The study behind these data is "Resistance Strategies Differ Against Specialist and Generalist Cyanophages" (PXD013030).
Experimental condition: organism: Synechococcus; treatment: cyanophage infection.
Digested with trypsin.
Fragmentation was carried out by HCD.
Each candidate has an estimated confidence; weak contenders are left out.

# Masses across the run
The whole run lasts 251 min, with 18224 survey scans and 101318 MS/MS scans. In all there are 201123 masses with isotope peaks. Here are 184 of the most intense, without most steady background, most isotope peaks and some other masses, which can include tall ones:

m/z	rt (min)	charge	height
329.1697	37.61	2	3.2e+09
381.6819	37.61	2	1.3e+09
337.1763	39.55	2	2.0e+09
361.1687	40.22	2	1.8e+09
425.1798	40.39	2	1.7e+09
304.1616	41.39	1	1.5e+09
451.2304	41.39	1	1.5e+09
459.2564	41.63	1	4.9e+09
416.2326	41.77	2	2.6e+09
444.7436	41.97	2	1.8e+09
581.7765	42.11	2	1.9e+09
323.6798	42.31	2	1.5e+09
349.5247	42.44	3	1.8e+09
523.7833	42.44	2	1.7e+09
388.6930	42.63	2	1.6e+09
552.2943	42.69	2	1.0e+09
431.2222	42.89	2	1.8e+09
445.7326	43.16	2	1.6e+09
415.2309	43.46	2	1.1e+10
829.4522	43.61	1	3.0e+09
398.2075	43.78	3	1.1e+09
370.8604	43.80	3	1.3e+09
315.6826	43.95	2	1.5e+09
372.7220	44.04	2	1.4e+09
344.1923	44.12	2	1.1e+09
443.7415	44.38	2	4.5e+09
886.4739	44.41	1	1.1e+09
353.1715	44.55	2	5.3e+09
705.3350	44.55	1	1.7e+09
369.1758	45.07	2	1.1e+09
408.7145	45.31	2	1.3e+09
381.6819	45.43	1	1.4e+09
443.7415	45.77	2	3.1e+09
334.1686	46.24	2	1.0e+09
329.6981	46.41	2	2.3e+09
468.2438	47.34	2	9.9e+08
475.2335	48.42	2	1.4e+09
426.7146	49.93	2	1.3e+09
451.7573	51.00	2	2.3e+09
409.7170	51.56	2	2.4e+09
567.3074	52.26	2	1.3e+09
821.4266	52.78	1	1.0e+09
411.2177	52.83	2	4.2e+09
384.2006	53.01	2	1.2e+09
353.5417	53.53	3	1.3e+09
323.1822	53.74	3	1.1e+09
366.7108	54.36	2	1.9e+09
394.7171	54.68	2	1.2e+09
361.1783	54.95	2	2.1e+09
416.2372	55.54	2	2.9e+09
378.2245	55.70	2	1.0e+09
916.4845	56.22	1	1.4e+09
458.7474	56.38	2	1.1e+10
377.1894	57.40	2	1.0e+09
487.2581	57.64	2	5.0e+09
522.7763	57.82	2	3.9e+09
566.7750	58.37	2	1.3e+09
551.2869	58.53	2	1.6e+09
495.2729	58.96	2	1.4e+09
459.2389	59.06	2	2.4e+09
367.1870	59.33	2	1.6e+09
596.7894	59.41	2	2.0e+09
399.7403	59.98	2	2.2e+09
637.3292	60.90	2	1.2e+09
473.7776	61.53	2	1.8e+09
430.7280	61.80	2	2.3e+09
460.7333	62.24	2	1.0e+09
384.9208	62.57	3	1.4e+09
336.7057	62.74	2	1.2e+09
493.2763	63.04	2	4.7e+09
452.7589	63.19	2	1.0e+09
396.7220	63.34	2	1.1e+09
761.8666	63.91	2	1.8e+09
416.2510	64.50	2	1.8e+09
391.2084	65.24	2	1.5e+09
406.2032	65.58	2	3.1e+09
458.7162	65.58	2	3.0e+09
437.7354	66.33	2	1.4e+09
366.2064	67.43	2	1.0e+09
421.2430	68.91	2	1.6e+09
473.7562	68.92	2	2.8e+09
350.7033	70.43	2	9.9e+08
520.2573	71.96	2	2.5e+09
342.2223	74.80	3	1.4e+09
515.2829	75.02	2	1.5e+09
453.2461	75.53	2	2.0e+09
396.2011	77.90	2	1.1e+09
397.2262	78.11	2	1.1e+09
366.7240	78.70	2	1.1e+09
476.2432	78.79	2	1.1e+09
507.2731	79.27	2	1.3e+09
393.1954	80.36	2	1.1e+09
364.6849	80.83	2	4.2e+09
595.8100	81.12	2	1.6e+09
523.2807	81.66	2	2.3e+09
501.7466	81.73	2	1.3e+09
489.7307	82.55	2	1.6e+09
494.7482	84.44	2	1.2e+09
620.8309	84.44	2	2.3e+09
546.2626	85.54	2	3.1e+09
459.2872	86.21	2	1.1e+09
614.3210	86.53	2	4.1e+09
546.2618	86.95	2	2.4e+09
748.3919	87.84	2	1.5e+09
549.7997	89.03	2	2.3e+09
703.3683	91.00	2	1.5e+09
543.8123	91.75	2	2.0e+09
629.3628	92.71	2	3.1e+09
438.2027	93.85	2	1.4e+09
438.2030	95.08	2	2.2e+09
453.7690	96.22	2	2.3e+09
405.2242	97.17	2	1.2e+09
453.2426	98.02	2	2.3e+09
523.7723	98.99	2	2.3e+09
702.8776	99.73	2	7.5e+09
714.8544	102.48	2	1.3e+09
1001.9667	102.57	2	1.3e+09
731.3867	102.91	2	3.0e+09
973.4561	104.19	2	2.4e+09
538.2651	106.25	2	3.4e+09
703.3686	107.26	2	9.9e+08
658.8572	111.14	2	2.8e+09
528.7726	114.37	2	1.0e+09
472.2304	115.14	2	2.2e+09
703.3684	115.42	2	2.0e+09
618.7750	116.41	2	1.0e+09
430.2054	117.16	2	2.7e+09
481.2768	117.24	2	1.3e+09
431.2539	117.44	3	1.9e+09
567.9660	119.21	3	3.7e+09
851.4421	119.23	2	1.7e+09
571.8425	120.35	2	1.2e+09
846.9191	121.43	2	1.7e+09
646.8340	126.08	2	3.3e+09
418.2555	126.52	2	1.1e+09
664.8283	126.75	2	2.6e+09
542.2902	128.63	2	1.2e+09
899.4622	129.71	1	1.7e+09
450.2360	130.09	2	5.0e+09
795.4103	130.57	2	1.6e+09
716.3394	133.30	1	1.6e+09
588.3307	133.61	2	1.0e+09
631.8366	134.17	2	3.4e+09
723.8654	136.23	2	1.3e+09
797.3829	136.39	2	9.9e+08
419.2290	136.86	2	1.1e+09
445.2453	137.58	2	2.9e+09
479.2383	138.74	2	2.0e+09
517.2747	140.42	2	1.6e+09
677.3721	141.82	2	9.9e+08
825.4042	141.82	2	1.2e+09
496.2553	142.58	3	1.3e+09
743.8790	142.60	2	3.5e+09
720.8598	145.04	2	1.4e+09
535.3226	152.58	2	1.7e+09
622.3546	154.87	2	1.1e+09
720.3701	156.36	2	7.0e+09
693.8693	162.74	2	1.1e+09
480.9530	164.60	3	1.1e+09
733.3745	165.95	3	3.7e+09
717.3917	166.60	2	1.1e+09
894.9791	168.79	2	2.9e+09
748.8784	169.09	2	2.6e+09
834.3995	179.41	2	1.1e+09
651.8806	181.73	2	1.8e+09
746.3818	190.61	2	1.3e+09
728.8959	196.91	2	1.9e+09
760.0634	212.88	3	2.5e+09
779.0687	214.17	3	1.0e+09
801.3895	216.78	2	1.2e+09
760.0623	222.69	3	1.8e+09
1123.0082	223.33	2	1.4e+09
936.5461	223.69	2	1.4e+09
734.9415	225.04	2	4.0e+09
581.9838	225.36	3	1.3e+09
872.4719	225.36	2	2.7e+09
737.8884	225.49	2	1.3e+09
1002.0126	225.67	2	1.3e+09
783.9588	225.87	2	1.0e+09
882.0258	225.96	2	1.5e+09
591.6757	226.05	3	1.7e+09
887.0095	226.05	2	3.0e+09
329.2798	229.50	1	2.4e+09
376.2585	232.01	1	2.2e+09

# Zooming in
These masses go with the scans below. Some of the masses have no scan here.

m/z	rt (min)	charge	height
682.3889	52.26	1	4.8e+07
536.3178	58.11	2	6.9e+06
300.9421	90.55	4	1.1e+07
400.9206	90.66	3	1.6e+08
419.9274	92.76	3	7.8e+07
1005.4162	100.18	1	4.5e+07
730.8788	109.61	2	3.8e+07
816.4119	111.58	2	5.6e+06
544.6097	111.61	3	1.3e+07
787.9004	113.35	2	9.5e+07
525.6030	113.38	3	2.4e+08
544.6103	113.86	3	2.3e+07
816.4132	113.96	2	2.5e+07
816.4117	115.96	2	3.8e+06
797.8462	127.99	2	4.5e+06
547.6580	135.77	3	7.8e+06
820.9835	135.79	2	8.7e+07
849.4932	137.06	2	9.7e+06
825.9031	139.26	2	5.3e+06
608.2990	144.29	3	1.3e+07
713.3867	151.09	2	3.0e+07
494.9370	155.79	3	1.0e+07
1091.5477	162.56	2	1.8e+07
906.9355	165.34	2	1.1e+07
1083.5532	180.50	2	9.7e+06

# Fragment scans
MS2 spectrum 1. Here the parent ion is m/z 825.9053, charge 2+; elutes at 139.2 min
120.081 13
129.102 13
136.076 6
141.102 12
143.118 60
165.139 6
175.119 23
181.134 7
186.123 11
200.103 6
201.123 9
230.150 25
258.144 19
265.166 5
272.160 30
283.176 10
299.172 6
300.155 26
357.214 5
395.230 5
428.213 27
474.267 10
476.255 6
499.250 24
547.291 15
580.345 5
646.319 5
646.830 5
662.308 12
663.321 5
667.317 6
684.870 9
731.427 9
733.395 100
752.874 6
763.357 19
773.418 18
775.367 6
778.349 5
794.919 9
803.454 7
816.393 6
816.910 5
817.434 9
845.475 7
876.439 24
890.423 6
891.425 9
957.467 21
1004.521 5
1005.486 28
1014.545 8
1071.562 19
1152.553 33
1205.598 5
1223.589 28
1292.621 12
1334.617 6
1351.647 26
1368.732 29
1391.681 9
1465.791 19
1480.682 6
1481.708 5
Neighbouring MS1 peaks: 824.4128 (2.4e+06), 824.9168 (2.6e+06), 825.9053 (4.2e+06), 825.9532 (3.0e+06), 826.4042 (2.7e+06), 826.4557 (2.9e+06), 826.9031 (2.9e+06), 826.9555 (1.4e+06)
Candidates:
1. [Carbamidomethyl]-LEQAFELTDATAER (fairly confident)
Assignments: 175.119 -> y_1; 662.308 -> y_6; 763.357 -> y_7; 876.439 -> y_8; 1005.486 -> y_9; 1152.553 -> y_10; 1223.589 -> y_11; 1351.647 -> y_12; 1480.682 -> y_13; 300.155 -> b_2; 428.213 -> b_3; 499.250 -> b_4; 646.319 -> b_5; 775.367 -> b_6; 1334.617 -> y_12-NH3; 667.317 -> y_12-H2O²⁺; 143.118 -> a_1; 272.160 -> a_2; 200.103 -> internal-QA; 120.081 -> Imm-F

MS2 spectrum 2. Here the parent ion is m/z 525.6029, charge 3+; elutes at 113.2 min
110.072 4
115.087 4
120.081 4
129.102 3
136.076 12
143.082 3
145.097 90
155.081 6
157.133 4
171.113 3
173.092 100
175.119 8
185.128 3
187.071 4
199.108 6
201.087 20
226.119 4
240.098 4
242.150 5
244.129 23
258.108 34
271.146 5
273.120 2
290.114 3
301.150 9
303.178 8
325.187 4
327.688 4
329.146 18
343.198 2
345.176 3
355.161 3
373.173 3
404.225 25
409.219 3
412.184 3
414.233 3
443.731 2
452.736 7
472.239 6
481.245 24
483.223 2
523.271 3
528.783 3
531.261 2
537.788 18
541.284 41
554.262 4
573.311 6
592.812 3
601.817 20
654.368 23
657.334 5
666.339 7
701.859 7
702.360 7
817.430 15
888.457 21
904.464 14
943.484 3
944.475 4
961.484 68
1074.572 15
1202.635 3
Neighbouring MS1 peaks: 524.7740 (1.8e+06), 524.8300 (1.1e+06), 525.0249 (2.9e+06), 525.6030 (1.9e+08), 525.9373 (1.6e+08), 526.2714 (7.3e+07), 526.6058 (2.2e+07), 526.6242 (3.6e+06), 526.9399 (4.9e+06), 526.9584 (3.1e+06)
Candidates:
1. TAAEGAIGSYIHTGAR (confident)
Assignments: 175.119 -> y_1; 303.178 -> y_3; 404.225 -> y_4; 541.284 -> y_5; 271.146 -> y_5²⁺; 654.368 -> y_6; 327.688 -> y_6²⁺; 817.430 -> y_7; 409.219 -> y_7²⁺; 904.464 -> y_8; 452.736 -> y_8²⁺; 961.484 -> y_9; 481.245 -> y_9²⁺; 1074.572 -> y_10; 537.788 -> y_10²⁺; 573.311 -> y_11²⁺; 1202.635 -> y_12; 601.817 -> y_12²⁺; 666.339 -> y_13²⁺; 701.859 -> y_14²⁺; 173.092 -> b_2; 244.129 -> b_3; 373.173 -> b_4; 523.271 -> y_5-H2O; 443.731 -> y_8-H2O²⁺; 943.484 -> y_9-H2O; 472.239 -> y_9-H2O²⁺; 528.783 -> y_10-H2O²⁺; 592.812 -> y_12-H2O²⁺; 657.334 -> y_13-H2O²⁺; 155.081 -> b_2-H2O; 226.119 -> b_3-H2O; 355.161 -> b_4-H2O; 412.184 -> b_5-H2O; 483.223 -> b_6-H2O; 145.097 -> a_2; 345.176 -> a_4; 115.087 -> internal-AA-CO; 143.082 -> internal-AA; 157.133 -> internal-AI-CO; 171.113 -> internal-IG; 185.128 -> internal-AI; 187.071 -> internal-EG; 201.087 -> internal-AE; 240.098 -> internal-AEG-H2O; 242.150 -> internal-GAI; 258.108 -> internal-AEG; 329.146 -> internal-AAEG; 110.072 -> Imm-H; 136.076 -> Imm-Y; 702.360 -> y_14²⁺ isotope

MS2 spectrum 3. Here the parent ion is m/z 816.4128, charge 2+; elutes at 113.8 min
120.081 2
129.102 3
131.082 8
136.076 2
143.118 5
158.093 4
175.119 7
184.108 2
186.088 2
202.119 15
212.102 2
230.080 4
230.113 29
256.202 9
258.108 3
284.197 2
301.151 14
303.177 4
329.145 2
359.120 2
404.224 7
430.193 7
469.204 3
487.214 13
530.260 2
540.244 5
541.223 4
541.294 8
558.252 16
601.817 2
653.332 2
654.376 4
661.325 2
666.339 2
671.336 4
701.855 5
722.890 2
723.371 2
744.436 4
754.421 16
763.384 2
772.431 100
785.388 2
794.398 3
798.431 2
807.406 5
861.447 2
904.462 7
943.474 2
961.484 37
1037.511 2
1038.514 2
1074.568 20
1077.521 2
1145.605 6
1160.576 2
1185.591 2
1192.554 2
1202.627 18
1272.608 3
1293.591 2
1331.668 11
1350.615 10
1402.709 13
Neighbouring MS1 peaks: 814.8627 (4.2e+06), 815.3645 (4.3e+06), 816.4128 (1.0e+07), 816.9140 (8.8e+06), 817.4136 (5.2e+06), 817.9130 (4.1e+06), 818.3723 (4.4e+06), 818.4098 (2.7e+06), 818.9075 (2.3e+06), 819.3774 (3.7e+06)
Candidates:
1. [Carbamidomethyl]-TAAEGAIGSYIHTGAR (tentative)
Assignments: 175.119 -> y_1; 303.177 -> y_3; 404.224 -> y_4; 904.462 -> y_8; 961.484 -> y_9; 1074.568 -> y_10; 1145.605 -> y_11; 1202.627 -> y_12; 601.817 -> y_12²⁺; 1331.668 -> y_13; 666.339 -> y_13²⁺; 1402.709 -> y_14; 701.855 -> y_14²⁺; 230.113 -> b_2; 301.151 -> b_3; 430.193 -> b_4; 487.214 -> b_5; 558.252 -> b_6; 671.336 -> b_7; 158.093 -> y_1-NH3; 943.474 -> y_9-H2O; 1185.591 -> y_12-NH3; 212.102 -> b_2-H2O; 469.204 -> b_5-H2O; 540.244 -> b_6-H2O; 131.082 -> a_1; 202.119 -> a_2; 530.260 -> a_6; 807.406 -> prec-H2O²⁺; 258.108 -> internal-AEG; 329.145 -> internal-AAEG; 136.076 -> Imm-Y

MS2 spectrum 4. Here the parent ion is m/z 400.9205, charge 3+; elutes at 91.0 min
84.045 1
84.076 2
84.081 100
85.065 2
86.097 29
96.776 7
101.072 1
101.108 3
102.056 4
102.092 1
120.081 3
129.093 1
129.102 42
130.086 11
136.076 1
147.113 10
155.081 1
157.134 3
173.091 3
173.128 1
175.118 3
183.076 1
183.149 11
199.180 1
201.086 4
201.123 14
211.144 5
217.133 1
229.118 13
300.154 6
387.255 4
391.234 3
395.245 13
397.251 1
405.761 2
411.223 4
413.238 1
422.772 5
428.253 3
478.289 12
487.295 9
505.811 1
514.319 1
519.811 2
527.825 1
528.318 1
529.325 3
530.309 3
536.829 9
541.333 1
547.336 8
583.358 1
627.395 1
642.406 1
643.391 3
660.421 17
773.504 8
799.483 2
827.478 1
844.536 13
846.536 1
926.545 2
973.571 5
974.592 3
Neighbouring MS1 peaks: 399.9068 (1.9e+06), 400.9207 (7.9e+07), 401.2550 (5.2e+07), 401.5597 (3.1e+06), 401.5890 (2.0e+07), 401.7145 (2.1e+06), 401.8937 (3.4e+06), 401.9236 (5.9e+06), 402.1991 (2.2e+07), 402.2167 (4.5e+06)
Candidates:
1. KVEAIIRPFK (confident)
Assignments: 147.113 -> y_1; 391.234 -> y_3; 547.336 -> y_4; 660.421 -> y_5; 773.504 -> y_6; 387.255 -> y_6²⁺; 844.536 -> y_7; 422.772 -> y_7²⁺; 973.571 -> y_8; 487.295 -> y_8²⁺; 536.829 -> y_9²⁺; 428.253 -> b_4; 541.333 -> b_5; 405.761 -> b_7²⁺; 527.825 -> b_9²⁺; 129.102 -> y_1-H2O; 130.086 -> y_1-NH3; 529.325 -> y_4-H2O; 530.309 -> y_4-NH3; 643.391 -> y_5-NH3; 478.289 -> y_8-H2O²⁺; 528.318 -> y_9-NH3²⁺; 211.144 -> b_2-NH3; 411.223 -> b_4-NH3; 397.251 -> b_7-NH3²⁺; 101.108 -> a_1; 395.245 -> prec-NH3³⁺; 173.091 -> internal-EA-CO; 183.076 -> internal-EA-H2O; 201.086 -> internal-EA; 201.123 -> internal-VE-CO; 229.118 -> internal-VE; 300.154 -> internal-VEA; 413.238 -> internal-VEAI; 84.045 -> Imm-E-H2O; 84.081 -> Imm-K-NH3; 86.097 -> Imm-L/I; 102.056 -> Imm-E; 120.081 -> Imm-F

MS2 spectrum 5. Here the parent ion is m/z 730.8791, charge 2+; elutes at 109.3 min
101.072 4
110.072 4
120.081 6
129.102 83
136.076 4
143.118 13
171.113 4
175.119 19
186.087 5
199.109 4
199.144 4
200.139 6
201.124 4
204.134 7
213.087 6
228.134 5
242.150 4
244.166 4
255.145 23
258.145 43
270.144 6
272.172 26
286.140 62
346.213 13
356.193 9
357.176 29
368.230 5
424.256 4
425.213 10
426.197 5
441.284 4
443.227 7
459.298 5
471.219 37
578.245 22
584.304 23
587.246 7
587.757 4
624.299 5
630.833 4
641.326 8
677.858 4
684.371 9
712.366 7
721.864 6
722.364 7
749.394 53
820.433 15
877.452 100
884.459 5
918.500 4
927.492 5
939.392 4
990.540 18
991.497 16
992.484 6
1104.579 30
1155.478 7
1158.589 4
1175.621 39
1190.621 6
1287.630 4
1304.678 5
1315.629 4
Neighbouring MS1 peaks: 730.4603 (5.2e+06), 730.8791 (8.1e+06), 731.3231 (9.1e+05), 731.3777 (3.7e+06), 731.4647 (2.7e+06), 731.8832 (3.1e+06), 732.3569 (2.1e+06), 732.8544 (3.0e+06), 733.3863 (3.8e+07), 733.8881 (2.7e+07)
Candidates:
1. [Carbamidomethyl]-VEANIGAPQVSYR (leaning)
Assignments: 175.119 -> y_1; 425.213 -> y_3; 749.394 -> y_6; 820.433 -> y_7; 877.452 -> y_8; 990.540 -> y_9; 1104.579 -> y_10; 1175.621 -> y_11; 286.140 -> b_2; 357.176 -> b_3; 471.219 -> b_4; 584.304 -> b_5; 641.326 -> b_6; 712.366 -> b_7; 1158.589 -> y_11-NH3; 1287.630 -> y_12-NH3; 624.299 -> b_6-NH3; 129.102 -> a_1; 258.145 -> a_2; 443.227 -> a_4; 684.371 -> a_7; 722.364 -> prec-NH3²⁺; 143.118 -> internal-IG-CO; 171.113 -> internal-IG; 186.087 -> internal-AN; 200.139 -> internal-NI-CO; 228.134 -> internal-NI; 242.150 -> internal-IGA; 356.193 -> internal-ANIG; 101.072 -> Imm-Q; 136.076 -> Imm-Y

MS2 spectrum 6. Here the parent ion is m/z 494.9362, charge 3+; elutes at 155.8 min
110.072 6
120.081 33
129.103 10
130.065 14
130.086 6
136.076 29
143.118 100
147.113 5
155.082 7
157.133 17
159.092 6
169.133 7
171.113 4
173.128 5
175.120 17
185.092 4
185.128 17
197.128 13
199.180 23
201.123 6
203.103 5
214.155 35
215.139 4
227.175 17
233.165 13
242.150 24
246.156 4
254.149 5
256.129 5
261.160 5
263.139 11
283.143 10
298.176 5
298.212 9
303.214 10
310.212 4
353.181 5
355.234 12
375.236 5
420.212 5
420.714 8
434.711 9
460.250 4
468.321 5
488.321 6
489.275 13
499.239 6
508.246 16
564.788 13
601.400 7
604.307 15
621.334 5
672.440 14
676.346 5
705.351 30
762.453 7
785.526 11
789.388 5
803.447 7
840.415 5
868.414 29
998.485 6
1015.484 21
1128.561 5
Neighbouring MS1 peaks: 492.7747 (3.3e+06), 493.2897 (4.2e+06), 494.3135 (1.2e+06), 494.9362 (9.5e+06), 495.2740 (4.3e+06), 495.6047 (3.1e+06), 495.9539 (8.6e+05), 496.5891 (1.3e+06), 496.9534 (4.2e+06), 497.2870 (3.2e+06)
Candidates:
1. [Carbamidomethyl]-LALLFYTDGEKR (fairly confident)
Assignments: 175.120 -> y_1; 303.214 -> y_2; 489.275 -> y_4; 604.307 -> y_5; 705.351 -> y_6; 353.181 -> y_6²⁺; 868.414 -> y_7; 434.711 -> y_7²⁺; 1015.484 -> y_8; 508.246 -> y_8²⁺; 1128.561 -> y_9; 564.788 -> y_9²⁺; 621.334 -> y_10²⁺; 171.113 -> b_1; 242.150 -> b_2; 355.234 -> b_3; 468.321 -> b_4; 499.239 -> y_8-H2O²⁺; 143.118 -> a_1; 214.155 -> a_2; 157.133 -> internal-AL-CO; 185.128 -> internal-AL; 199.180 -> internal-LL-CO; 227.175 -> internal-LL; 233.165 -> internal-LF-CO; 261.160 -> internal-LF; 298.212 -> internal-ALL; 120.081 -> Imm-F; 136.076 -> Imm-Y

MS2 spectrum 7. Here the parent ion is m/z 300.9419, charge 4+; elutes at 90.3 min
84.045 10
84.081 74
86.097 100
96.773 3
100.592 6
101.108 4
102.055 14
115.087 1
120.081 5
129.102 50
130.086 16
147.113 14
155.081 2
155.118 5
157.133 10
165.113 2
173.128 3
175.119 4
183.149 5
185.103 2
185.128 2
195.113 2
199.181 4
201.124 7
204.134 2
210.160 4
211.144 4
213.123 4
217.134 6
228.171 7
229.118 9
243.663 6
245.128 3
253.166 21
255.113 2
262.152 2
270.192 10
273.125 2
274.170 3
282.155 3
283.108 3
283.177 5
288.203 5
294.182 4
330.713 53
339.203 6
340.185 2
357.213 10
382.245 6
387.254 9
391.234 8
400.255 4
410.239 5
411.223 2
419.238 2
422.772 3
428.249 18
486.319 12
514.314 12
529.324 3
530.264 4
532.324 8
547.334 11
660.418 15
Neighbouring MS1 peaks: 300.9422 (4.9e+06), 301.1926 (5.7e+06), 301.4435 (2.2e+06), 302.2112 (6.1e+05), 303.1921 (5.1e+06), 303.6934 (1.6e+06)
Same neutral mass as scan 4, in a different charge state. The peaks in common include scan 4's b_4, y_1, y_3, y_4, y_5, y_6²⁺ and y_7²⁺.
Candidates:
1. KVEAIIRPFK (confident)
Assignments: 147.113 -> y_1; 294.182 -> y_2; 391.234 -> y_3; 547.334 -> y_4; 274.170 -> y_4²⁺; 660.418 -> y_5; 330.713 -> y_5²⁺; 387.254 -> y_6²⁺; 422.772 -> y_7²⁺; 228.171 -> b_2; 357.213 -> b_3; 428.249 -> b_4; 129.102 -> y_1-H2O; 130.086 -> y_1-NH3; 529.324 -> y_4-H2O; 210.160 -> b_2-H2O; 211.144 -> b_2-NH3; 339.203 -> b_3-H2O; 340.185 -> b_3-NH3; 410.239 -> b_4-H2O; 411.223 -> b_4-NH3; 101.108 -> a_1; 400.255 -> a_4; 157.133 -> internal-AI-CO; 185.128 -> internal-AI; 201.124 -> internal-VE-CO; 217.134 -> internal-PF-CO; 229.118 -> internal-VE; 245.128 -> internal-PF; 270.192 -> internal-IR; 514.314 -> internal-IRPF; 84.045 -> Imm-E-H2O; 84.081 -> Imm-K-NH3; 86.097 -> Imm-L/I; 102.055 -> Imm-E; 120.081 -> Imm-F

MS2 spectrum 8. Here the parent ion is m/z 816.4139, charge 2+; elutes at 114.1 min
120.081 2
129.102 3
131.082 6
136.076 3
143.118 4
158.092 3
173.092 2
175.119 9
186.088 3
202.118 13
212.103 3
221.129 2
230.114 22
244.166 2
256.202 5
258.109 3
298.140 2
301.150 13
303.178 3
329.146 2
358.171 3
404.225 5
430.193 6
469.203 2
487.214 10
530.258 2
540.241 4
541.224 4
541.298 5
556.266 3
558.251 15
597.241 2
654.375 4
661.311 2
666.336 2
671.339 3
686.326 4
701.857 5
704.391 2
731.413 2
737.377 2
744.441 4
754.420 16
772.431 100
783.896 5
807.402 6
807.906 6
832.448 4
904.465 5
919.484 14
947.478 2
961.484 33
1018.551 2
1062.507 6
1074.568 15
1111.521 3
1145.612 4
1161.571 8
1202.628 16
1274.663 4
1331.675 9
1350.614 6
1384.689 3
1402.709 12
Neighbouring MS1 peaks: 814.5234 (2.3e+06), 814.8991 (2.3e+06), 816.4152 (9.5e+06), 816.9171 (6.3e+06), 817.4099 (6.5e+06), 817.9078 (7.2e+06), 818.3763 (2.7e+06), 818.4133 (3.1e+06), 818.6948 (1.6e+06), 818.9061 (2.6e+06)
Compared with scan 2, this peptide measures about 57.03 Da heavier. Recurring here: scan 2's y_4, y_6, y_8, y_9, y_10, y_12, y_13²⁺ and y_14²⁺. Moved by the same mass: that scan's b_2 to 230.114, b_3 to 301.150, b_4 to 430.193.
Candidates:
1. [Carbamidomethyl]-TAAEGAIGSYIHTGAR (leaning)
Assignments: 175.119 -> y_1; 303.178 -> y_3; 404.225 -> y_4; 654.375 -> y_6; 904.465 -> y_8; 961.484 -> y_9; 1074.568 -> y_10; 1145.612 -> y_11; 1202.628 -> y_12; 1331.675 -> y_13; 666.336 -> y_13²⁺; 1402.709 -> y_14; 701.857 -> y_14²⁺; 737.377 -> y_15²⁺; 230.114 -> b_2; 301.150 -> b_3; 430.193 -> b_4; 487.214 -> b_5; 558.251 -> b_6; 671.339 -> b_7; 158.092 -> y_1-NH3; 1384.689 -> y_14-H2O; 212.103 -> b_2-H2O; 469.203 -> b_5-H2O; 540.241 -> b_6-H2O; 131.082 -> a_1; 202.118 -> a_2; 530.258 -> a_6; 807.402 -> prec-H2O²⁺; 258.109 -> internal-AEG; 329.146 -> internal-AAEG; 136.076 -> Imm-Y; 807.906 -> prec-H2O²⁺ isotope

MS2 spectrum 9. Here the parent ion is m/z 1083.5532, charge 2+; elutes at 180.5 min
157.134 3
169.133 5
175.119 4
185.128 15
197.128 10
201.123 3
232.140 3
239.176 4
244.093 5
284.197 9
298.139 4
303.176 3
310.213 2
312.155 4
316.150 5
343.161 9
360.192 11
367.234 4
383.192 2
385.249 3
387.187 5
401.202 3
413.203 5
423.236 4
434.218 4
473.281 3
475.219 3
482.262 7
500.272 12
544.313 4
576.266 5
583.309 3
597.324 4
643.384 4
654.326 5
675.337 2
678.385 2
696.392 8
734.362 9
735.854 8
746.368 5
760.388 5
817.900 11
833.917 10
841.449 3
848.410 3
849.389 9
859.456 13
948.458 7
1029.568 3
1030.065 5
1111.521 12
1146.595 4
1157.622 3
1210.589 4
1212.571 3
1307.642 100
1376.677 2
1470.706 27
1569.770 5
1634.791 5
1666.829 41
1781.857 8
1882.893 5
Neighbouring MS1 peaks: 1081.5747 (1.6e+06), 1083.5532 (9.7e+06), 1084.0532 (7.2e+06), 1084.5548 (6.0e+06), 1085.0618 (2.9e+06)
Candidates:
1. IAVTDPVYPVYVDSNVMAGR (confident)
Assignments: 175.119 -> y_1; 232.140 -> y_2; 303.176 -> y_3; 434.218 -> y_4; 734.362 -> y_7; 849.389 -> y_8; 948.458 -> y_9; 1111.521 -> y_10; 1210.589 -> y_11; 1307.642 -> y_12; 654.326 -> y_12²⁺; 1470.706 -> y_13; 735.854 -> y_13²⁺; 1569.770 -> y_14; 1666.829 -> y_15; 833.917 -> y_15²⁺; 1781.857 -> y_16; 1882.893 -> y_17; 185.128 -> b_2; 284.197 -> b_3; 385.249 -> b_4; 500.272 -> b_5; 597.324 -> b_6; 696.392 -> b_7; 859.456 -> b_8; 367.234 -> b_4-H2O; 482.262 -> b_5-H2O; 678.385 -> b_7-H2O; 841.449 -> b_8-H2O; 157.134 -> a_2; 169.133 -> internal-PV-CO; 197.128 -> internal-PV; 201.123 -> internal-VT; 298.139 -> internal-VTD-H2O; 312.155 -> internal-DPV; 316.150 -> internal-VTD; 360.192 -> internal-PVY; 387.187 -> internal-AVTD; 413.203 -> internal-VTDP; 475.219 -> internal-DPVY

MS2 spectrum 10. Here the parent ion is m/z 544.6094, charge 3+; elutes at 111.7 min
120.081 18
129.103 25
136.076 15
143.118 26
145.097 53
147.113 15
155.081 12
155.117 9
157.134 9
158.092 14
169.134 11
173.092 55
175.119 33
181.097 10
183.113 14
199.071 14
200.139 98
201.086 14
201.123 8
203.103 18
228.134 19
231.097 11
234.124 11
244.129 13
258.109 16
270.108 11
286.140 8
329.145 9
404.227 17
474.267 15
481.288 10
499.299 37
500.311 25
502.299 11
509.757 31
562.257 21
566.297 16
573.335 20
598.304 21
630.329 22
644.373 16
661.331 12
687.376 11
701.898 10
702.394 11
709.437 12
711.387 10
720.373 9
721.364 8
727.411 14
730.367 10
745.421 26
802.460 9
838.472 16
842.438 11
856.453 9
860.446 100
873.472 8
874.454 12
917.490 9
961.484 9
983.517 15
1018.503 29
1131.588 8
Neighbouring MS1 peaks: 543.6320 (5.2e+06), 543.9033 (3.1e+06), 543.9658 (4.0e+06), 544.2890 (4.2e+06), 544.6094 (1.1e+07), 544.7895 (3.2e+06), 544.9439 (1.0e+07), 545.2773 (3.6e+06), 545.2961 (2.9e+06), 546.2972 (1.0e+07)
Against scan 2, this peptide measures about 57.02 Da heavier. Recurring here: that scan's b_2, b_3, y_1 and y_4. Moved by the same mass: that scan's y_5 to 598.304, y_6 to 711.387, y_7 to 874.454, y_8 to 961.484, y_9 to 1018.503.
Candidates:
1. TAAEGAIGSYIH[Carbamidomethyl]TGAR (fairly confident)
Assignments: 175.119 -> y_1; 404.227 -> y_4; 598.304 -> y_5; 711.387 -> y_6; 874.454 -> y_7; 961.484 -> y_8; 1018.503 -> y_9; 509.757 -> y_9²⁺; 1131.588 -> y_10; 566.297 -> y_10²⁺; 630.329 -> y_12²⁺; 730.367 -> y_14²⁺; 173.092 -> b_2; 244.129 -> b_3; 158.092 -> y_1-NH3; 856.453 -> y_7-H2O; 721.364 -> y_14-H2O²⁺; 155.081 -> b_2-H2O; 145.097 -> a_2; 258.109 -> internal-AEG; 329.145 -> internal-AAEG; 136.076 -> Imm-Y

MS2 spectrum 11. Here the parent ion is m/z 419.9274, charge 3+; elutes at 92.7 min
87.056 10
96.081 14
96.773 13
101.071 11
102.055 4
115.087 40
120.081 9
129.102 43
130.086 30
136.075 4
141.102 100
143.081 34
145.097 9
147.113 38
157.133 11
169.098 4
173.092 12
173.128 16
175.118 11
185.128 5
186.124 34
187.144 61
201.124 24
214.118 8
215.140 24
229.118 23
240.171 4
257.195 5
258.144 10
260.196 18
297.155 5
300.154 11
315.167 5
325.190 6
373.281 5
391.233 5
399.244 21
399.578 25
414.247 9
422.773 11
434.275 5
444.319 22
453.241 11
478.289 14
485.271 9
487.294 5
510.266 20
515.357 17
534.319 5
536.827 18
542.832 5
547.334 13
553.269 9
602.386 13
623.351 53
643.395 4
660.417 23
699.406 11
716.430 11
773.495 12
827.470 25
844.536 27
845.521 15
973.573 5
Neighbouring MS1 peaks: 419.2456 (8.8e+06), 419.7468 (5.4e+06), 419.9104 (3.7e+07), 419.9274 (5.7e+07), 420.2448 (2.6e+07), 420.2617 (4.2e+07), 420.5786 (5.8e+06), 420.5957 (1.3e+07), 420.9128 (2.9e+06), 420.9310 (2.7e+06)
Relative to scan 4, the neutral mass is about 57.02 Da heavier. Recurring here: that scan's y_4, y_5, y_6, y_7, y_7²⁺, y_8, y_8²⁺ and y_9²⁺. Shifted by that mass, divided by the ion's charge: that scan's b_4 to 485.271, b_7²⁺ to 434.275.
Candidates:
1. [Carbamidomethyl]-KVEAIIRPFK (leaning)
2. K[Carbamidomethyl]VEAIIRPFK (doubtful)
The doubt is over which residue is modified.
Assignments for the leading candidate: 147.113 -> y_1; 391.233 -> y_3; 547.334 -> y_4; 660.417 -> y_5; 773.495 -> y_6; 844.536 -> y_7; 422.773 -> y_7²⁺; 973.573 -> y_8; 487.294 -> y_8²⁺; 536.827 -> y_9²⁺; 186.124 -> b_1; 485.271 -> b_4; 434.275 -> b_7²⁺; 129.102 -> y_1-H2O; 130.086 -> y_1-NH3; 643.395 -> y_5-NH3; 478.289 -> y_8-H2O²⁺; 257.195 -> a_2; 414.247 -> prec-NH3³⁺; 300.154 -> internal-VEA; 102.055 -> Imm-E; 120.081 -> Imm-F

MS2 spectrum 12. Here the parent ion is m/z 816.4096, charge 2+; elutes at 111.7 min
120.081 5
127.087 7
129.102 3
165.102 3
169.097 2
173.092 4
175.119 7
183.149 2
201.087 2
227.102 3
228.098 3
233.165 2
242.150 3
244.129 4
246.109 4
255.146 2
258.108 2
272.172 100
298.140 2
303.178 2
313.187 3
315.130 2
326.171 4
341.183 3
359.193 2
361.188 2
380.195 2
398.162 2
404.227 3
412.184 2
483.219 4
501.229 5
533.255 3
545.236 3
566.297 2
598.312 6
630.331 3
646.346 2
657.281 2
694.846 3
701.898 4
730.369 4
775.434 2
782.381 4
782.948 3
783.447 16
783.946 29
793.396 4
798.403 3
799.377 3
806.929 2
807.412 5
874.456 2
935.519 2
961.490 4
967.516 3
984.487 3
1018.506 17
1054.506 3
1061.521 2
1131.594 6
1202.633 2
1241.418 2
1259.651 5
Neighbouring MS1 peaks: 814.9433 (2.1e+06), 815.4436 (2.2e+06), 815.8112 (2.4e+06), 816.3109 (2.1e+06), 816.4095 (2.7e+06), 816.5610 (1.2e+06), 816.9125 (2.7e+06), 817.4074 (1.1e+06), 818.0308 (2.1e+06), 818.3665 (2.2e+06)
Same neutral mass as scan 10, at another charge and at about the same time. The peaks in common include that scan's y_5, y_7, y_8, y_9, y_10, y_10²⁺, y_12²⁺ and y_14²⁺.
Candidates:
1. TAAEGAIGSYIH[Carbamidomethyl]TGAR (fairly confident)
Assignments: 175.119 -> y_1; 303.178 -> y_3; 404.227 -> y_4; 598.312 -> y_5; 874.456 -> y_7; 961.490 -> y_8; 1018.506 -> y_9; 1131.594 -> y_10; 566.297 -> y_10²⁺; 1202.633 -> y_11; 1259.651 -> y_12; 630.331 -> y_12²⁺; 694.846 -> y_13²⁺; 730.369 -> y_14²⁺; 173.092 -> b_2; 244.129 -> b_3; 501.229 -> b_6; 412.184 -> b_5-H2O; 483.219 -> b_6-H2O; 807.412 -> prec-H2O²⁺; 242.150 -> internal-GAI; 258.108 -> internal-AEG

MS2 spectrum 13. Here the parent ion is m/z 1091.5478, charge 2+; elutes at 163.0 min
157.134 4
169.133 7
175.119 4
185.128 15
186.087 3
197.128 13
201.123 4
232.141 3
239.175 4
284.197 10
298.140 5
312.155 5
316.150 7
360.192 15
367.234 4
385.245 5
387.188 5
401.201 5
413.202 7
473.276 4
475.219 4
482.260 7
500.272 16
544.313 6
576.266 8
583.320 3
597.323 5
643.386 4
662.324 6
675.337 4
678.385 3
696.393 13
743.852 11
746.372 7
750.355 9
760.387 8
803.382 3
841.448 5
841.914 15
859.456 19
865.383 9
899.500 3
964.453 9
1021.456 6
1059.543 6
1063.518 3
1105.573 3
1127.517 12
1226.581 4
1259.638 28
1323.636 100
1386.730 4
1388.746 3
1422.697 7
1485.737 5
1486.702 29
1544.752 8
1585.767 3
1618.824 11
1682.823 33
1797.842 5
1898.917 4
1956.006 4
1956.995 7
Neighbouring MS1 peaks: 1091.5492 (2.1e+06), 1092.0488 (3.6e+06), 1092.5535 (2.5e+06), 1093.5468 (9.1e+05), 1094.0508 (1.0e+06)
Against scan 9, the neutral mass is about 15.99 Da heavier. The peaks in common include scan 9's b_3, b_4, b_5, b_6, b_7, b_8, y_1 and y_2. Shifted by that mass: that scan's y_7 to 750.355, y_8 to 865.383, y_9 to 964.453, y_10 to 1127.517, y_11 to 1226.581.
Candidates:
1. IAVTDPVYPVYVDSNVM[Oxidation]AGR (confident)
Assignments: 175.119 -> y_1; 232.141 -> y_2; 750.355 -> y_7; 865.383 -> y_8; 964.453 -> y_9; 1127.517 -> y_10; 1226.581 -> y_11; 1323.636 -> y_12; 662.324 -> y_12²⁺; 1486.702 -> y_13; 743.852 -> y_13²⁺; 1585.767 -> y_14; 1682.823 -> y_15; 841.914 -> y_15²⁺; 1797.842 -> y_16; 185.128 -> b_2; 284.197 -> b_3; 385.245 -> b_4; 500.272 -> b_5; 597.323 -> b_6; 696.393 -> b_7; 859.456 -> b_8; 1063.518 -> y_10-CH4SO; 1259.638 -> y_12-CH4SO; 1422.697 -> y_13-CH4SO; 1618.824 -> y_15-CH4SO; 367.234 -> b_4-H2O; 482.260 -> b_5-H2O; 678.385 -> b_7-H2O; 841.448 -> b_8-H2O; 157.134 -> a_2; 1059.543 -> prec-CH4SO²⁺; 169.133 -> internal-PV-CO; 197.128 -> internal-PV; 201.123 -> internal-VT; 298.140 -> internal-VTD-H2O; 312.155 -> internal-DPV; 316.150 -> internal-VTD; 360.192 -> internal-PVY; 387.188 -> internal-AVTD; 413.202 -> internal-VTDP; 475.219 -> internal-DPVY

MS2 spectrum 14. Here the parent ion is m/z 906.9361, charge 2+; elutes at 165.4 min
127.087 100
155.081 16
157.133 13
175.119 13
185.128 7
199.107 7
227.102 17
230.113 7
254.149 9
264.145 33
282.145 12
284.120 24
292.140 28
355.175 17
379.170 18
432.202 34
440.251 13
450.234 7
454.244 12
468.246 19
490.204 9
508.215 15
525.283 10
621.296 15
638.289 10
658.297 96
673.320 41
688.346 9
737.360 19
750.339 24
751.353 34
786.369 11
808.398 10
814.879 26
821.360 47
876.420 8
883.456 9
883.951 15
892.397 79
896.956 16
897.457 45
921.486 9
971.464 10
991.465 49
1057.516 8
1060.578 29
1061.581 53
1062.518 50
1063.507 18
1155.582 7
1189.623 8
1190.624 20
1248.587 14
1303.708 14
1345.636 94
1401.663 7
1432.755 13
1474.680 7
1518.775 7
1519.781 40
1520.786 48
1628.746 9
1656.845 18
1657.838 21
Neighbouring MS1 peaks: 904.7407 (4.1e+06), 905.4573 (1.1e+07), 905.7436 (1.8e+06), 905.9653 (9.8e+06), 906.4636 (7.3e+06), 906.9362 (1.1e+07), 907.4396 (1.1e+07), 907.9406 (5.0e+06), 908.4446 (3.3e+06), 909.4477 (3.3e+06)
Candidates:
1. AIGPEPWAVAYPEPC[Carbamidomethyl]R (fairly confident)
Assignments: 175.119 -> y_1; 432.202 -> y_3; 658.297 -> y_5; 821.360 -> y_6; 892.397 -> y_7; 991.465 -> y_8; 1248.587 -> y_10; 1345.636 -> y_11; 673.320 -> y_11²⁺; 1474.680 -> y_12; 786.369 -> y_13²⁺; 1628.746 -> y_14; 814.879 -> y_14²⁺; 185.128 -> b_2; 468.246 -> b_5; 921.486 -> b_9; 1155.582 -> b_11; 450.234 -> b_5-H2O; 157.133 -> a_2; 440.251 -> a_5; 127.087 -> internal-GP-CO; 155.081 -> internal-GP; 199.107 -> internal-PE-CO; 227.102 -> internal-PE; 355.175 -> internal-PWA; 454.244 -> internal-PWAV; 525.283 -> internal-PWAVA; 688.346 -> internal-PWAVAY

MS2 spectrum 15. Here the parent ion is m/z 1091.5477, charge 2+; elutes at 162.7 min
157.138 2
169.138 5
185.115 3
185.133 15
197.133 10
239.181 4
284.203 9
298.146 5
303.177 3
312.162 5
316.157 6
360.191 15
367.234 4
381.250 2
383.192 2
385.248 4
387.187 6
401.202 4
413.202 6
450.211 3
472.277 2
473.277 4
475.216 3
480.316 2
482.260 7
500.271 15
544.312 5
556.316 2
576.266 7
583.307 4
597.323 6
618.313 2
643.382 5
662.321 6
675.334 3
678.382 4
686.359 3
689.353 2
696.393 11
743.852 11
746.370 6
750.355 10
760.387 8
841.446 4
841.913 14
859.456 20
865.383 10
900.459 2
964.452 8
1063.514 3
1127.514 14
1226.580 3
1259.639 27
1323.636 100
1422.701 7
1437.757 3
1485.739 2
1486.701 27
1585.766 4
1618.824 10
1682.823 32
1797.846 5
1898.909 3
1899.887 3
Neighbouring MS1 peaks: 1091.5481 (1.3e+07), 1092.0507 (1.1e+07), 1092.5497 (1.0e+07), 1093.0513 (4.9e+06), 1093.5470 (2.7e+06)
The same precursor as scan 13 and at about the same time. Recurring here: scan 13's y_12, y_12²⁺, y_13, y_13²⁺, y_14, y_15, y_15²⁺ and y_16.
Candidates:
1. IAVTDPVYPVYVDSNVM[Oxidation]AGR (confident)
Assignments: 303.177 -> y_3; 450.211 -> y_4; 750.355 -> y_7; 865.383 -> y_8; 964.452 -> y_9; 1127.514 -> y_10; 1226.580 -> y_11; 1323.636 -> y_12; 662.321 -> y_12²⁺; 1486.701 -> y_13; 743.852 -> y_13²⁺; 1585.766 -> y_14; 1682.823 -> y_15; 841.913 -> y_15²⁺; 1797.846 -> y_16; 1898.909 -> y_17; 385.248 -> b_4; 500.271 -> b_5; 597.323 -> b_6; 696.393 -> b_7; 859.456 -> b_8; 686.359 -> y_7-CH4SO; 900.459 -> y_9-CH4SO; 1063.514 -> y_10-CH4SO; 1259.639 -> y_12-CH4SO; 1422.701 -> y_13-CH4SO; 1618.824 -> y_15-CH4SO; 367.234 -> b_4-H2O; 482.260 -> b_5-H2O; 678.382 -> b_7-H2O; 841.446 -> b_8-H2O; 472.277 -> a_5; 360.191 -> internal-PVY; 387.187 -> internal-AVTD; 413.202 -> internal-VTDP; 475.216 -> internal-DPVY; 556.316 -> internal-PVYPV

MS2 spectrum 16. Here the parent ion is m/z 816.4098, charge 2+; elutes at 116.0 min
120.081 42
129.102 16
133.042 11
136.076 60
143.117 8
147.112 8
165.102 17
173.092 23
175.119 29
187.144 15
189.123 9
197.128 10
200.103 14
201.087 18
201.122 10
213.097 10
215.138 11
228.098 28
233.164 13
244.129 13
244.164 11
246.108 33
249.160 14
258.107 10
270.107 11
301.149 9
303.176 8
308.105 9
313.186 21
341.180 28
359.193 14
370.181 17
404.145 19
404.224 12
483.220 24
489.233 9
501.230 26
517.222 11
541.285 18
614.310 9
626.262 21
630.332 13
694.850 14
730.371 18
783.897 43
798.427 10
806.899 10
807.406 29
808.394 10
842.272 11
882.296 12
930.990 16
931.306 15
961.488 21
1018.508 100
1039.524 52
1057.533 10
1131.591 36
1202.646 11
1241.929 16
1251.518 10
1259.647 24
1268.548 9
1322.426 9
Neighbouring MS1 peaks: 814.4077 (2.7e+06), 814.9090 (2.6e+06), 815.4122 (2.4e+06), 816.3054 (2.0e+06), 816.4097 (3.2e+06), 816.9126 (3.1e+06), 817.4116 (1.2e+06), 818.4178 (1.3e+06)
Candidates: unidentified

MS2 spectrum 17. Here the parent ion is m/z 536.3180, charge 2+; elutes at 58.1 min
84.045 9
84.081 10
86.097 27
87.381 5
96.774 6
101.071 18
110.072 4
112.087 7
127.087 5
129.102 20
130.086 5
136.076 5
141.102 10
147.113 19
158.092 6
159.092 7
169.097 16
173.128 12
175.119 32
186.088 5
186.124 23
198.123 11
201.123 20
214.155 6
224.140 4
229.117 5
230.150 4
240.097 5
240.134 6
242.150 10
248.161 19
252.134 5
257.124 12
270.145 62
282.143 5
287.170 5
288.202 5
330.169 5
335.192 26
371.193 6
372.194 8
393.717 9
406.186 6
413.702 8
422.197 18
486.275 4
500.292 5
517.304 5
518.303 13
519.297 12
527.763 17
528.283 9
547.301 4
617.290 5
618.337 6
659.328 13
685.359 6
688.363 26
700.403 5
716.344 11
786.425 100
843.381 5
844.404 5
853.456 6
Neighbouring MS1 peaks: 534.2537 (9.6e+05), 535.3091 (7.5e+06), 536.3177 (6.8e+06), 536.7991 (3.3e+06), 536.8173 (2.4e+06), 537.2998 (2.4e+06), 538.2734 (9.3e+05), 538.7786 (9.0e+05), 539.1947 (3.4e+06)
Candidates:
1. [Carbamidomethyl]-RVIEQTLR (doubtful)
2. RVIE[Carbamidomethyl]QTLR (doubtful)
3. QGRELTVIR (doubtful)
Assignments for the leading candidate: 175.119 -> y_1; 288.202 -> y_2; 517.304 -> y_4; 158.092 -> y_1-NH3; 500.292 -> y_4-NH3; 84.045 -> Imm-E-H2O; 86.097 -> Imm-L/I; 101.071 -> Imm-Q; 112.087 -> Imm-R-NH3

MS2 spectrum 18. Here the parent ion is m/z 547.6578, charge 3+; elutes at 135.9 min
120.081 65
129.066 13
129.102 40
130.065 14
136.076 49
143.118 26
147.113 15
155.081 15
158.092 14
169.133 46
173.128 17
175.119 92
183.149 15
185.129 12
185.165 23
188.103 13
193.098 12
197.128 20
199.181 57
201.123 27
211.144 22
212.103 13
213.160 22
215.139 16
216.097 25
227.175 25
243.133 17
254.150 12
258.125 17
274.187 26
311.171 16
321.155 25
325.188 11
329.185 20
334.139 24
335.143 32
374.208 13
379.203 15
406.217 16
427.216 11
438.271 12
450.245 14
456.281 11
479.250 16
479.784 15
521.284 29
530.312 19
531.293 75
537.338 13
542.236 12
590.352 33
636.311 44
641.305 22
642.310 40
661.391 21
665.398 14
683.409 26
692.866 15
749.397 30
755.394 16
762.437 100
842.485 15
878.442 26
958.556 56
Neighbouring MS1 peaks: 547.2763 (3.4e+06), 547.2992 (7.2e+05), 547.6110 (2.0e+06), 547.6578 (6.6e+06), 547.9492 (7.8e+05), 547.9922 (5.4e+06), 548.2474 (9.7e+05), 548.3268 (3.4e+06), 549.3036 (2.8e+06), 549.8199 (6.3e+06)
Candidates:
1. LLGATVQPVTAGTATLK (fairly confident)
Assignments: 147.113 -> y_1; 590.352 -> y_6; 661.391 -> y_7; 762.437 -> y_8; 958.556 -> y_10; 479.784 -> y_10²⁺; 227.175 -> b_2; 456.281 -> b_5; 683.409 -> b_7; 129.102 -> y_1-H2O; 438.271 -> b_5-H2O; 537.338 -> b_6-H2O; 665.398 -> b_7-H2O; 199.181 -> a_2; 311.171 -> internal-TVQ-H2O; 325.188 -> internal-VQP; 329.185 -> internal-TVQ

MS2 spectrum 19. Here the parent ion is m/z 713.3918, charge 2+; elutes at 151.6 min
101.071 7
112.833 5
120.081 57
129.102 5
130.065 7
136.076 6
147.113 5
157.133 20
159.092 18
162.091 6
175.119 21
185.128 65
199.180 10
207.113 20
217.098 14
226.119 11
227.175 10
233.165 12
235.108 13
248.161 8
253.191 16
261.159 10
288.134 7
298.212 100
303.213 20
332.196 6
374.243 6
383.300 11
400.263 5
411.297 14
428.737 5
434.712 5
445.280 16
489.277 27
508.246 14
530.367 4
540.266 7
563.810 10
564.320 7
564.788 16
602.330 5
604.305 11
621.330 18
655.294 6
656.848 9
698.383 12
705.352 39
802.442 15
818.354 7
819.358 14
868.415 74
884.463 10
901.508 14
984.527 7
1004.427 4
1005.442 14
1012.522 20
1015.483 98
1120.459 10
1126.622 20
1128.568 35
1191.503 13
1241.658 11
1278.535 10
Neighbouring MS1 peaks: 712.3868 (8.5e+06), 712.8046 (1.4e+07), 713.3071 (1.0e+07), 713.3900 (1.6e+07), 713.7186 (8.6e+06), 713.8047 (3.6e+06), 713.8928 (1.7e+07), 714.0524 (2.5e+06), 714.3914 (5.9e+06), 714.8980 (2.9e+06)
Against scan 6, this peptide measures about 57.02 Da lighter. Shared peaks include that scan's y_6, y_7, y_7²⁺, y_8, y_8²⁺, y_9, y_9²⁺ and y_10²⁺. Shifted by that mass: that scan's b_2 to 185.128, b_3 to 298.212, b_4 to 411.297.
Candidates:
1. LALLFYTDGEKR (confident)
Assignments: 175.119 -> y_1; 303.213 -> y_2; 489.277 -> y_4; 604.305 -> y_5; 705.352 -> y_6; 868.415 -> y_7; 434.712 -> y_7²⁺; 1015.483 -> y_8; 508.246 -> y_8²⁺; 1128.568 -> y_9; 564.788 -> y_9²⁺; 1241.658 -> y_10; 621.330 -> y_10²⁺; 656.848 -> y_11²⁺; 185.128 -> b_2; 298.212 -> b_3; 411.297 -> b_4; 157.133 -> a_2; 383.300 -> a_4; 199.180 -> internal-LL-CO; 227.175 -> internal-LL; 233.165 -> internal-LF-CO; 261.159 -> internal-LF; 374.243 -> internal-LLF; 445.280 -> internal-ALLF; 120.081 -> Imm-F; 136.076 -> Imm-Y

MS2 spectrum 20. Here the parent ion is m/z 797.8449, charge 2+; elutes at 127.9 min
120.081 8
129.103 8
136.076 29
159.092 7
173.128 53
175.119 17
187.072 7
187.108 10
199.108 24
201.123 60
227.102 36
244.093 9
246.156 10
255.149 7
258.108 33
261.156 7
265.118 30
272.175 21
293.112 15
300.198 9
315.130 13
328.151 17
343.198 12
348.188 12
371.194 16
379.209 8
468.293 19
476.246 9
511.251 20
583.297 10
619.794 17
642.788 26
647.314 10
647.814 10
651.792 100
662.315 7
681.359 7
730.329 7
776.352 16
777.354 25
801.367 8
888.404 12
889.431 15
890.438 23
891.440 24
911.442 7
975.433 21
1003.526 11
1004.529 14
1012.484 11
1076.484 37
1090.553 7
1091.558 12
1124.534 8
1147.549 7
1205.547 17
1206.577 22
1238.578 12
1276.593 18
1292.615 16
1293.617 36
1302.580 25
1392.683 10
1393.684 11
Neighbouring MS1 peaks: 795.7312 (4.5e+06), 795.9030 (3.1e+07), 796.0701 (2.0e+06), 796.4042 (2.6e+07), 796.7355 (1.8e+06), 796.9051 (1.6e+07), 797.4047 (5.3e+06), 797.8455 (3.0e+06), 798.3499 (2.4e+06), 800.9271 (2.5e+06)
Candidates:
1. YEPETSSAM[Oxidation]GFGFR (confident)
Assignments: 175.119 -> y_1; 379.209 -> y_3; 583.297 -> y_5; 730.329 -> y_6; 801.367 -> y_7; 888.404 -> y_8; 975.433 -> y_9; 1076.484 -> y_10; 1302.580 -> y_12; 651.792 -> y_12²⁺; 293.112 -> b_2; 911.442 -> y_9-CH4SO; 1012.484 -> y_10-CH4SO; 1238.578 -> y_12-CH4SO; 619.794 -> y_12-CH4SO²⁺; 642.788 -> y_12-H2O²⁺; 265.118 -> a_2; 328.151 -> internal-PET; 120.081 -> Imm-F; 136.076 -> Imm-Y

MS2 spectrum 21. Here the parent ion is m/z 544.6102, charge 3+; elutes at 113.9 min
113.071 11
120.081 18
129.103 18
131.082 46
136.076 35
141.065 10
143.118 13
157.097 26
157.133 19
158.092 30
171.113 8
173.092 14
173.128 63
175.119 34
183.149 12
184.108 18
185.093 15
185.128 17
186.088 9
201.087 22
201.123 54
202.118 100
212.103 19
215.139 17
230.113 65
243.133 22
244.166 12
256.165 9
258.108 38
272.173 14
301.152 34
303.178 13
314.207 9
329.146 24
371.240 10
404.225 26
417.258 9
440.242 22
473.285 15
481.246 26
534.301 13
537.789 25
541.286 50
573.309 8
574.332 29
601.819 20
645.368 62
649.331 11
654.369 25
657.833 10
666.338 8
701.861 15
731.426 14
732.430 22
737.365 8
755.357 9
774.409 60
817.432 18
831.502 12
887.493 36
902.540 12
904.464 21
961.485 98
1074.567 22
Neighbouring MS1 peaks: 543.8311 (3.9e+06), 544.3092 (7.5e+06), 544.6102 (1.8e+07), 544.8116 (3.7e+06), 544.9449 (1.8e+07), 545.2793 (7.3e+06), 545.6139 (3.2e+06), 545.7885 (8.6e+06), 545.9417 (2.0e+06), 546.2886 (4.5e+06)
The same neutral mass as scan 12, at another charge, but 2 min later. A modification may sit on another residue here, which would move the fragments between the two sites. The peaks in common include scan 12's y_1, y_3 and y_4.
Candidates:
1. [Carbamidomethyl]-TAAEGAIGSYIHTGAR (leaning)
Assignments: 175.119 -> y_1; 303.178 -> y_3; 404.225 -> y_4; 541.286 -> y_5; 654.369 -> y_6; 817.432 -> y_7; 904.464 -> y_8; 961.485 -> y_9; 481.246 -> y_9²⁺; 1074.567 -> y_10; 537.789 -> y_10²⁺; 573.309 -> y_11²⁺; 601.819 -> y_12²⁺; 666.338 -> y_13²⁺; 701.861 -> y_14²⁺; 230.113 -> b_2; 301.152 -> b_3; 158.092 -> y_1-NH3; 212.103 -> b_2-H2O; 131.082 -> a_1; 202.118 -> a_2; 143.118 -> internal-IG-CO; 157.133 -> internal-AI-CO; 171.113 -> internal-IG; 173.092 -> internal-AE-CO; 185.128 -> internal-AI; 201.087 -> internal-AE; 258.108 -> internal-AEG; 329.146 -> internal-AAEG; 136.076 -> Imm-Y

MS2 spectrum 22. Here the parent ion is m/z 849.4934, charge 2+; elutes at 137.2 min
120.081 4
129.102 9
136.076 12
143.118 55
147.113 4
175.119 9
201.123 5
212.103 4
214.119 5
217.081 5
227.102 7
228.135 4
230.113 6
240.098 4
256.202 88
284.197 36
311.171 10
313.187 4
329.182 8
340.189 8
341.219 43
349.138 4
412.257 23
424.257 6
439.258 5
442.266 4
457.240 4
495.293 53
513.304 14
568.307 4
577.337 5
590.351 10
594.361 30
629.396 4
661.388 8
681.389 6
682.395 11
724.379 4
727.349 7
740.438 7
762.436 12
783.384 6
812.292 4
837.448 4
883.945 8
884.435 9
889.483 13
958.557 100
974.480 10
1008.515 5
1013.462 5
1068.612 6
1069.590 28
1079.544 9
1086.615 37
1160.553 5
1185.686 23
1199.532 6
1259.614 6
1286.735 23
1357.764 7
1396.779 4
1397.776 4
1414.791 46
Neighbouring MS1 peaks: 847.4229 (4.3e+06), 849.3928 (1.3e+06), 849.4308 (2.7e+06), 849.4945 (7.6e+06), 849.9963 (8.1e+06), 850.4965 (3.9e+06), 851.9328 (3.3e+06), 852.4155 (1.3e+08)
Compared with scan 18, this peptide measures about 57.02 Da heavier. The peaks in common include that scan's y_1, y_6, y_7, y_8 and y_10. Shifted by that mass: scan 18's b_2 to 284.197, b_5 to 513.304, b_7 to 740.438.
Candidates:
1. [Carbamidomethyl]-LLGATVQPVTAGTATLK (leaning)
Assignments: 147.113 -> y_1; 590.351 -> y_6; 661.388 -> y_7; 762.436 -> y_8; 958.557 -> y_10; 1086.615 -> y_11; 1185.686 -> y_12; 1286.735 -> y_13; 1357.764 -> y_14; 1414.791 -> y_15; 284.197 -> b_2; 341.219 -> b_3; 412.257 -> b_4; 513.304 -> b_5; 740.438 -> b_7; 129.102 -> y_1-H2O; 1068.612 -> y_11-H2O; 1069.590 -> y_11-NH3; 1396.779 -> y_15-H2O; 1397.776 -> y_15-NH3; 495.293 -> b_5-H2O; 594.361 -> b_6-H2O; 143.118 -> a_1; 256.202 -> a_2; 201.123 -> internal-TV; 212.103 -> internal-GAT-H2O; 228.135 -> internal-VQ; 230.113 -> internal-GAT; 311.171 -> internal-TVQ-H2O; 329.182 -> internal-TVQ; 424.257 -> internal-VQPV

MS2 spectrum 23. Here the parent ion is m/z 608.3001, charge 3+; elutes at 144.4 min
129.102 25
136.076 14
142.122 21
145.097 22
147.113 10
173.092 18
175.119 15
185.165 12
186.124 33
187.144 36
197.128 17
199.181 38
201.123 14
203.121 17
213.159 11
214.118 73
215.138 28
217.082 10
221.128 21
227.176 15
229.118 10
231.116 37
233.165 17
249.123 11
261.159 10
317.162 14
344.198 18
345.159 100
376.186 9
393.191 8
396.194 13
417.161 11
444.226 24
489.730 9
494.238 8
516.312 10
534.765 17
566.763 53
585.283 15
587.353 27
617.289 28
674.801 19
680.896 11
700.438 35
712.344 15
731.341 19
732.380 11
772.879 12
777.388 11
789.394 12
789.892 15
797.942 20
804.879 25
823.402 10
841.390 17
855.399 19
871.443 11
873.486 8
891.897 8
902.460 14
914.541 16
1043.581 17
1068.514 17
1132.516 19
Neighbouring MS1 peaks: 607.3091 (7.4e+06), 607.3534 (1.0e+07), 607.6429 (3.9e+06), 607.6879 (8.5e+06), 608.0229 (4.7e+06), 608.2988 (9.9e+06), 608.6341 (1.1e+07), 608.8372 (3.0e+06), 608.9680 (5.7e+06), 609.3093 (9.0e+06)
Candidates:
1. ITFLDTPGHEAFTAM[Oxidation]R (tentative)
2. LTFLDTPGHEAFTAM[Oxidation]R (tentative)
The sequence fits with Ile and with Leu.
Assignments for the leading candidate: 175.119 -> y_1; 393.191 -> y_3; 494.238 -> y_4; 712.344 -> y_6; 841.390 -> y_7; 489.730 -> y_8²⁺; 1132.516 -> y_10; 566.763 -> y_10²⁺; 617.289 -> y_11²⁺; 674.801 -> y_12²⁺; 731.341 -> y_13²⁺; 804.879 -> y_14²⁺; 855.399 -> y_15²⁺; 215.138 -> b_2; 777.388 -> y_7-CH4SO; 1068.514 -> y_10-CH4SO; 534.765 -> y_10-CH4SO²⁺; 772.879 -> y_14-CH4SO²⁺; 823.402 -> y_15-CH4SO²⁺; 197.128 -> b_2-H2O; 344.198 -> b_3-H2O; 187.144 -> a_2; 376.186 -> internal-FLD

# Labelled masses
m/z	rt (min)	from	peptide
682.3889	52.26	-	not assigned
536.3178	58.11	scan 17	[Carbamidomethyl]-RVIEQTLR (only a guess)
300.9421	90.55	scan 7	KVEAIIRPFK
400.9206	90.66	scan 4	KVEAIIRPFK
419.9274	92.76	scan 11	[Carbamidomethyl]-KVEAIIRPFK (site uncertain)
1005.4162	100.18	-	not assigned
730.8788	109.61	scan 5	[Carbamidomethyl]-VEANIGAPQVSYR (uncertain)
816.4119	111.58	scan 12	TAAEGAIGSYIH[Carbamidomethyl]TGAR
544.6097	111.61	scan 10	TAAEGAIGSYIH[Carbamidomethyl]TGAR
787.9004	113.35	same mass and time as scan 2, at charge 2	TAAEGAIGSYIHTGAR
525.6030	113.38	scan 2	TAAEGAIGSYIHTGAR
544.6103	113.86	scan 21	[Carbamidomethyl]-TAAEGAIGSYIHTGAR (uncertain)
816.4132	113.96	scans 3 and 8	[Carbamidomethyl]-TAAEGAIGSYIHTGAR (uncertain)
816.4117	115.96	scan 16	not assigned
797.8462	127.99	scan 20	YEPETSSAM[Oxidation]GFGFR
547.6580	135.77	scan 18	LLGATVQPVTAGTATLK
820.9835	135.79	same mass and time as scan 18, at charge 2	LLGATVQPVTAGTATLK
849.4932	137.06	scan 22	[Carbamidomethyl]-LLGATVQPVTAGTATLK (uncertain)
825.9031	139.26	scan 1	[Carbamidomethyl]-LEQAFELTDATAER
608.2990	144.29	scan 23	ITFLDTPGHEAFTAM[Oxidation]R (I or L uncertain)
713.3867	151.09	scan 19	LALLFYTDGEKR
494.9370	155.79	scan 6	[Carbamidomethyl]-LALLFYTDGEKR
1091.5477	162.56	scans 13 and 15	IAVTDPVYPVYVDSNVM[Oxidation]AGR
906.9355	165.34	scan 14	AIGPEPWAVAYPEPC[Carbamidomethyl]R
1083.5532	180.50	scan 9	IAVTDPVYPVYVDSNVMAGR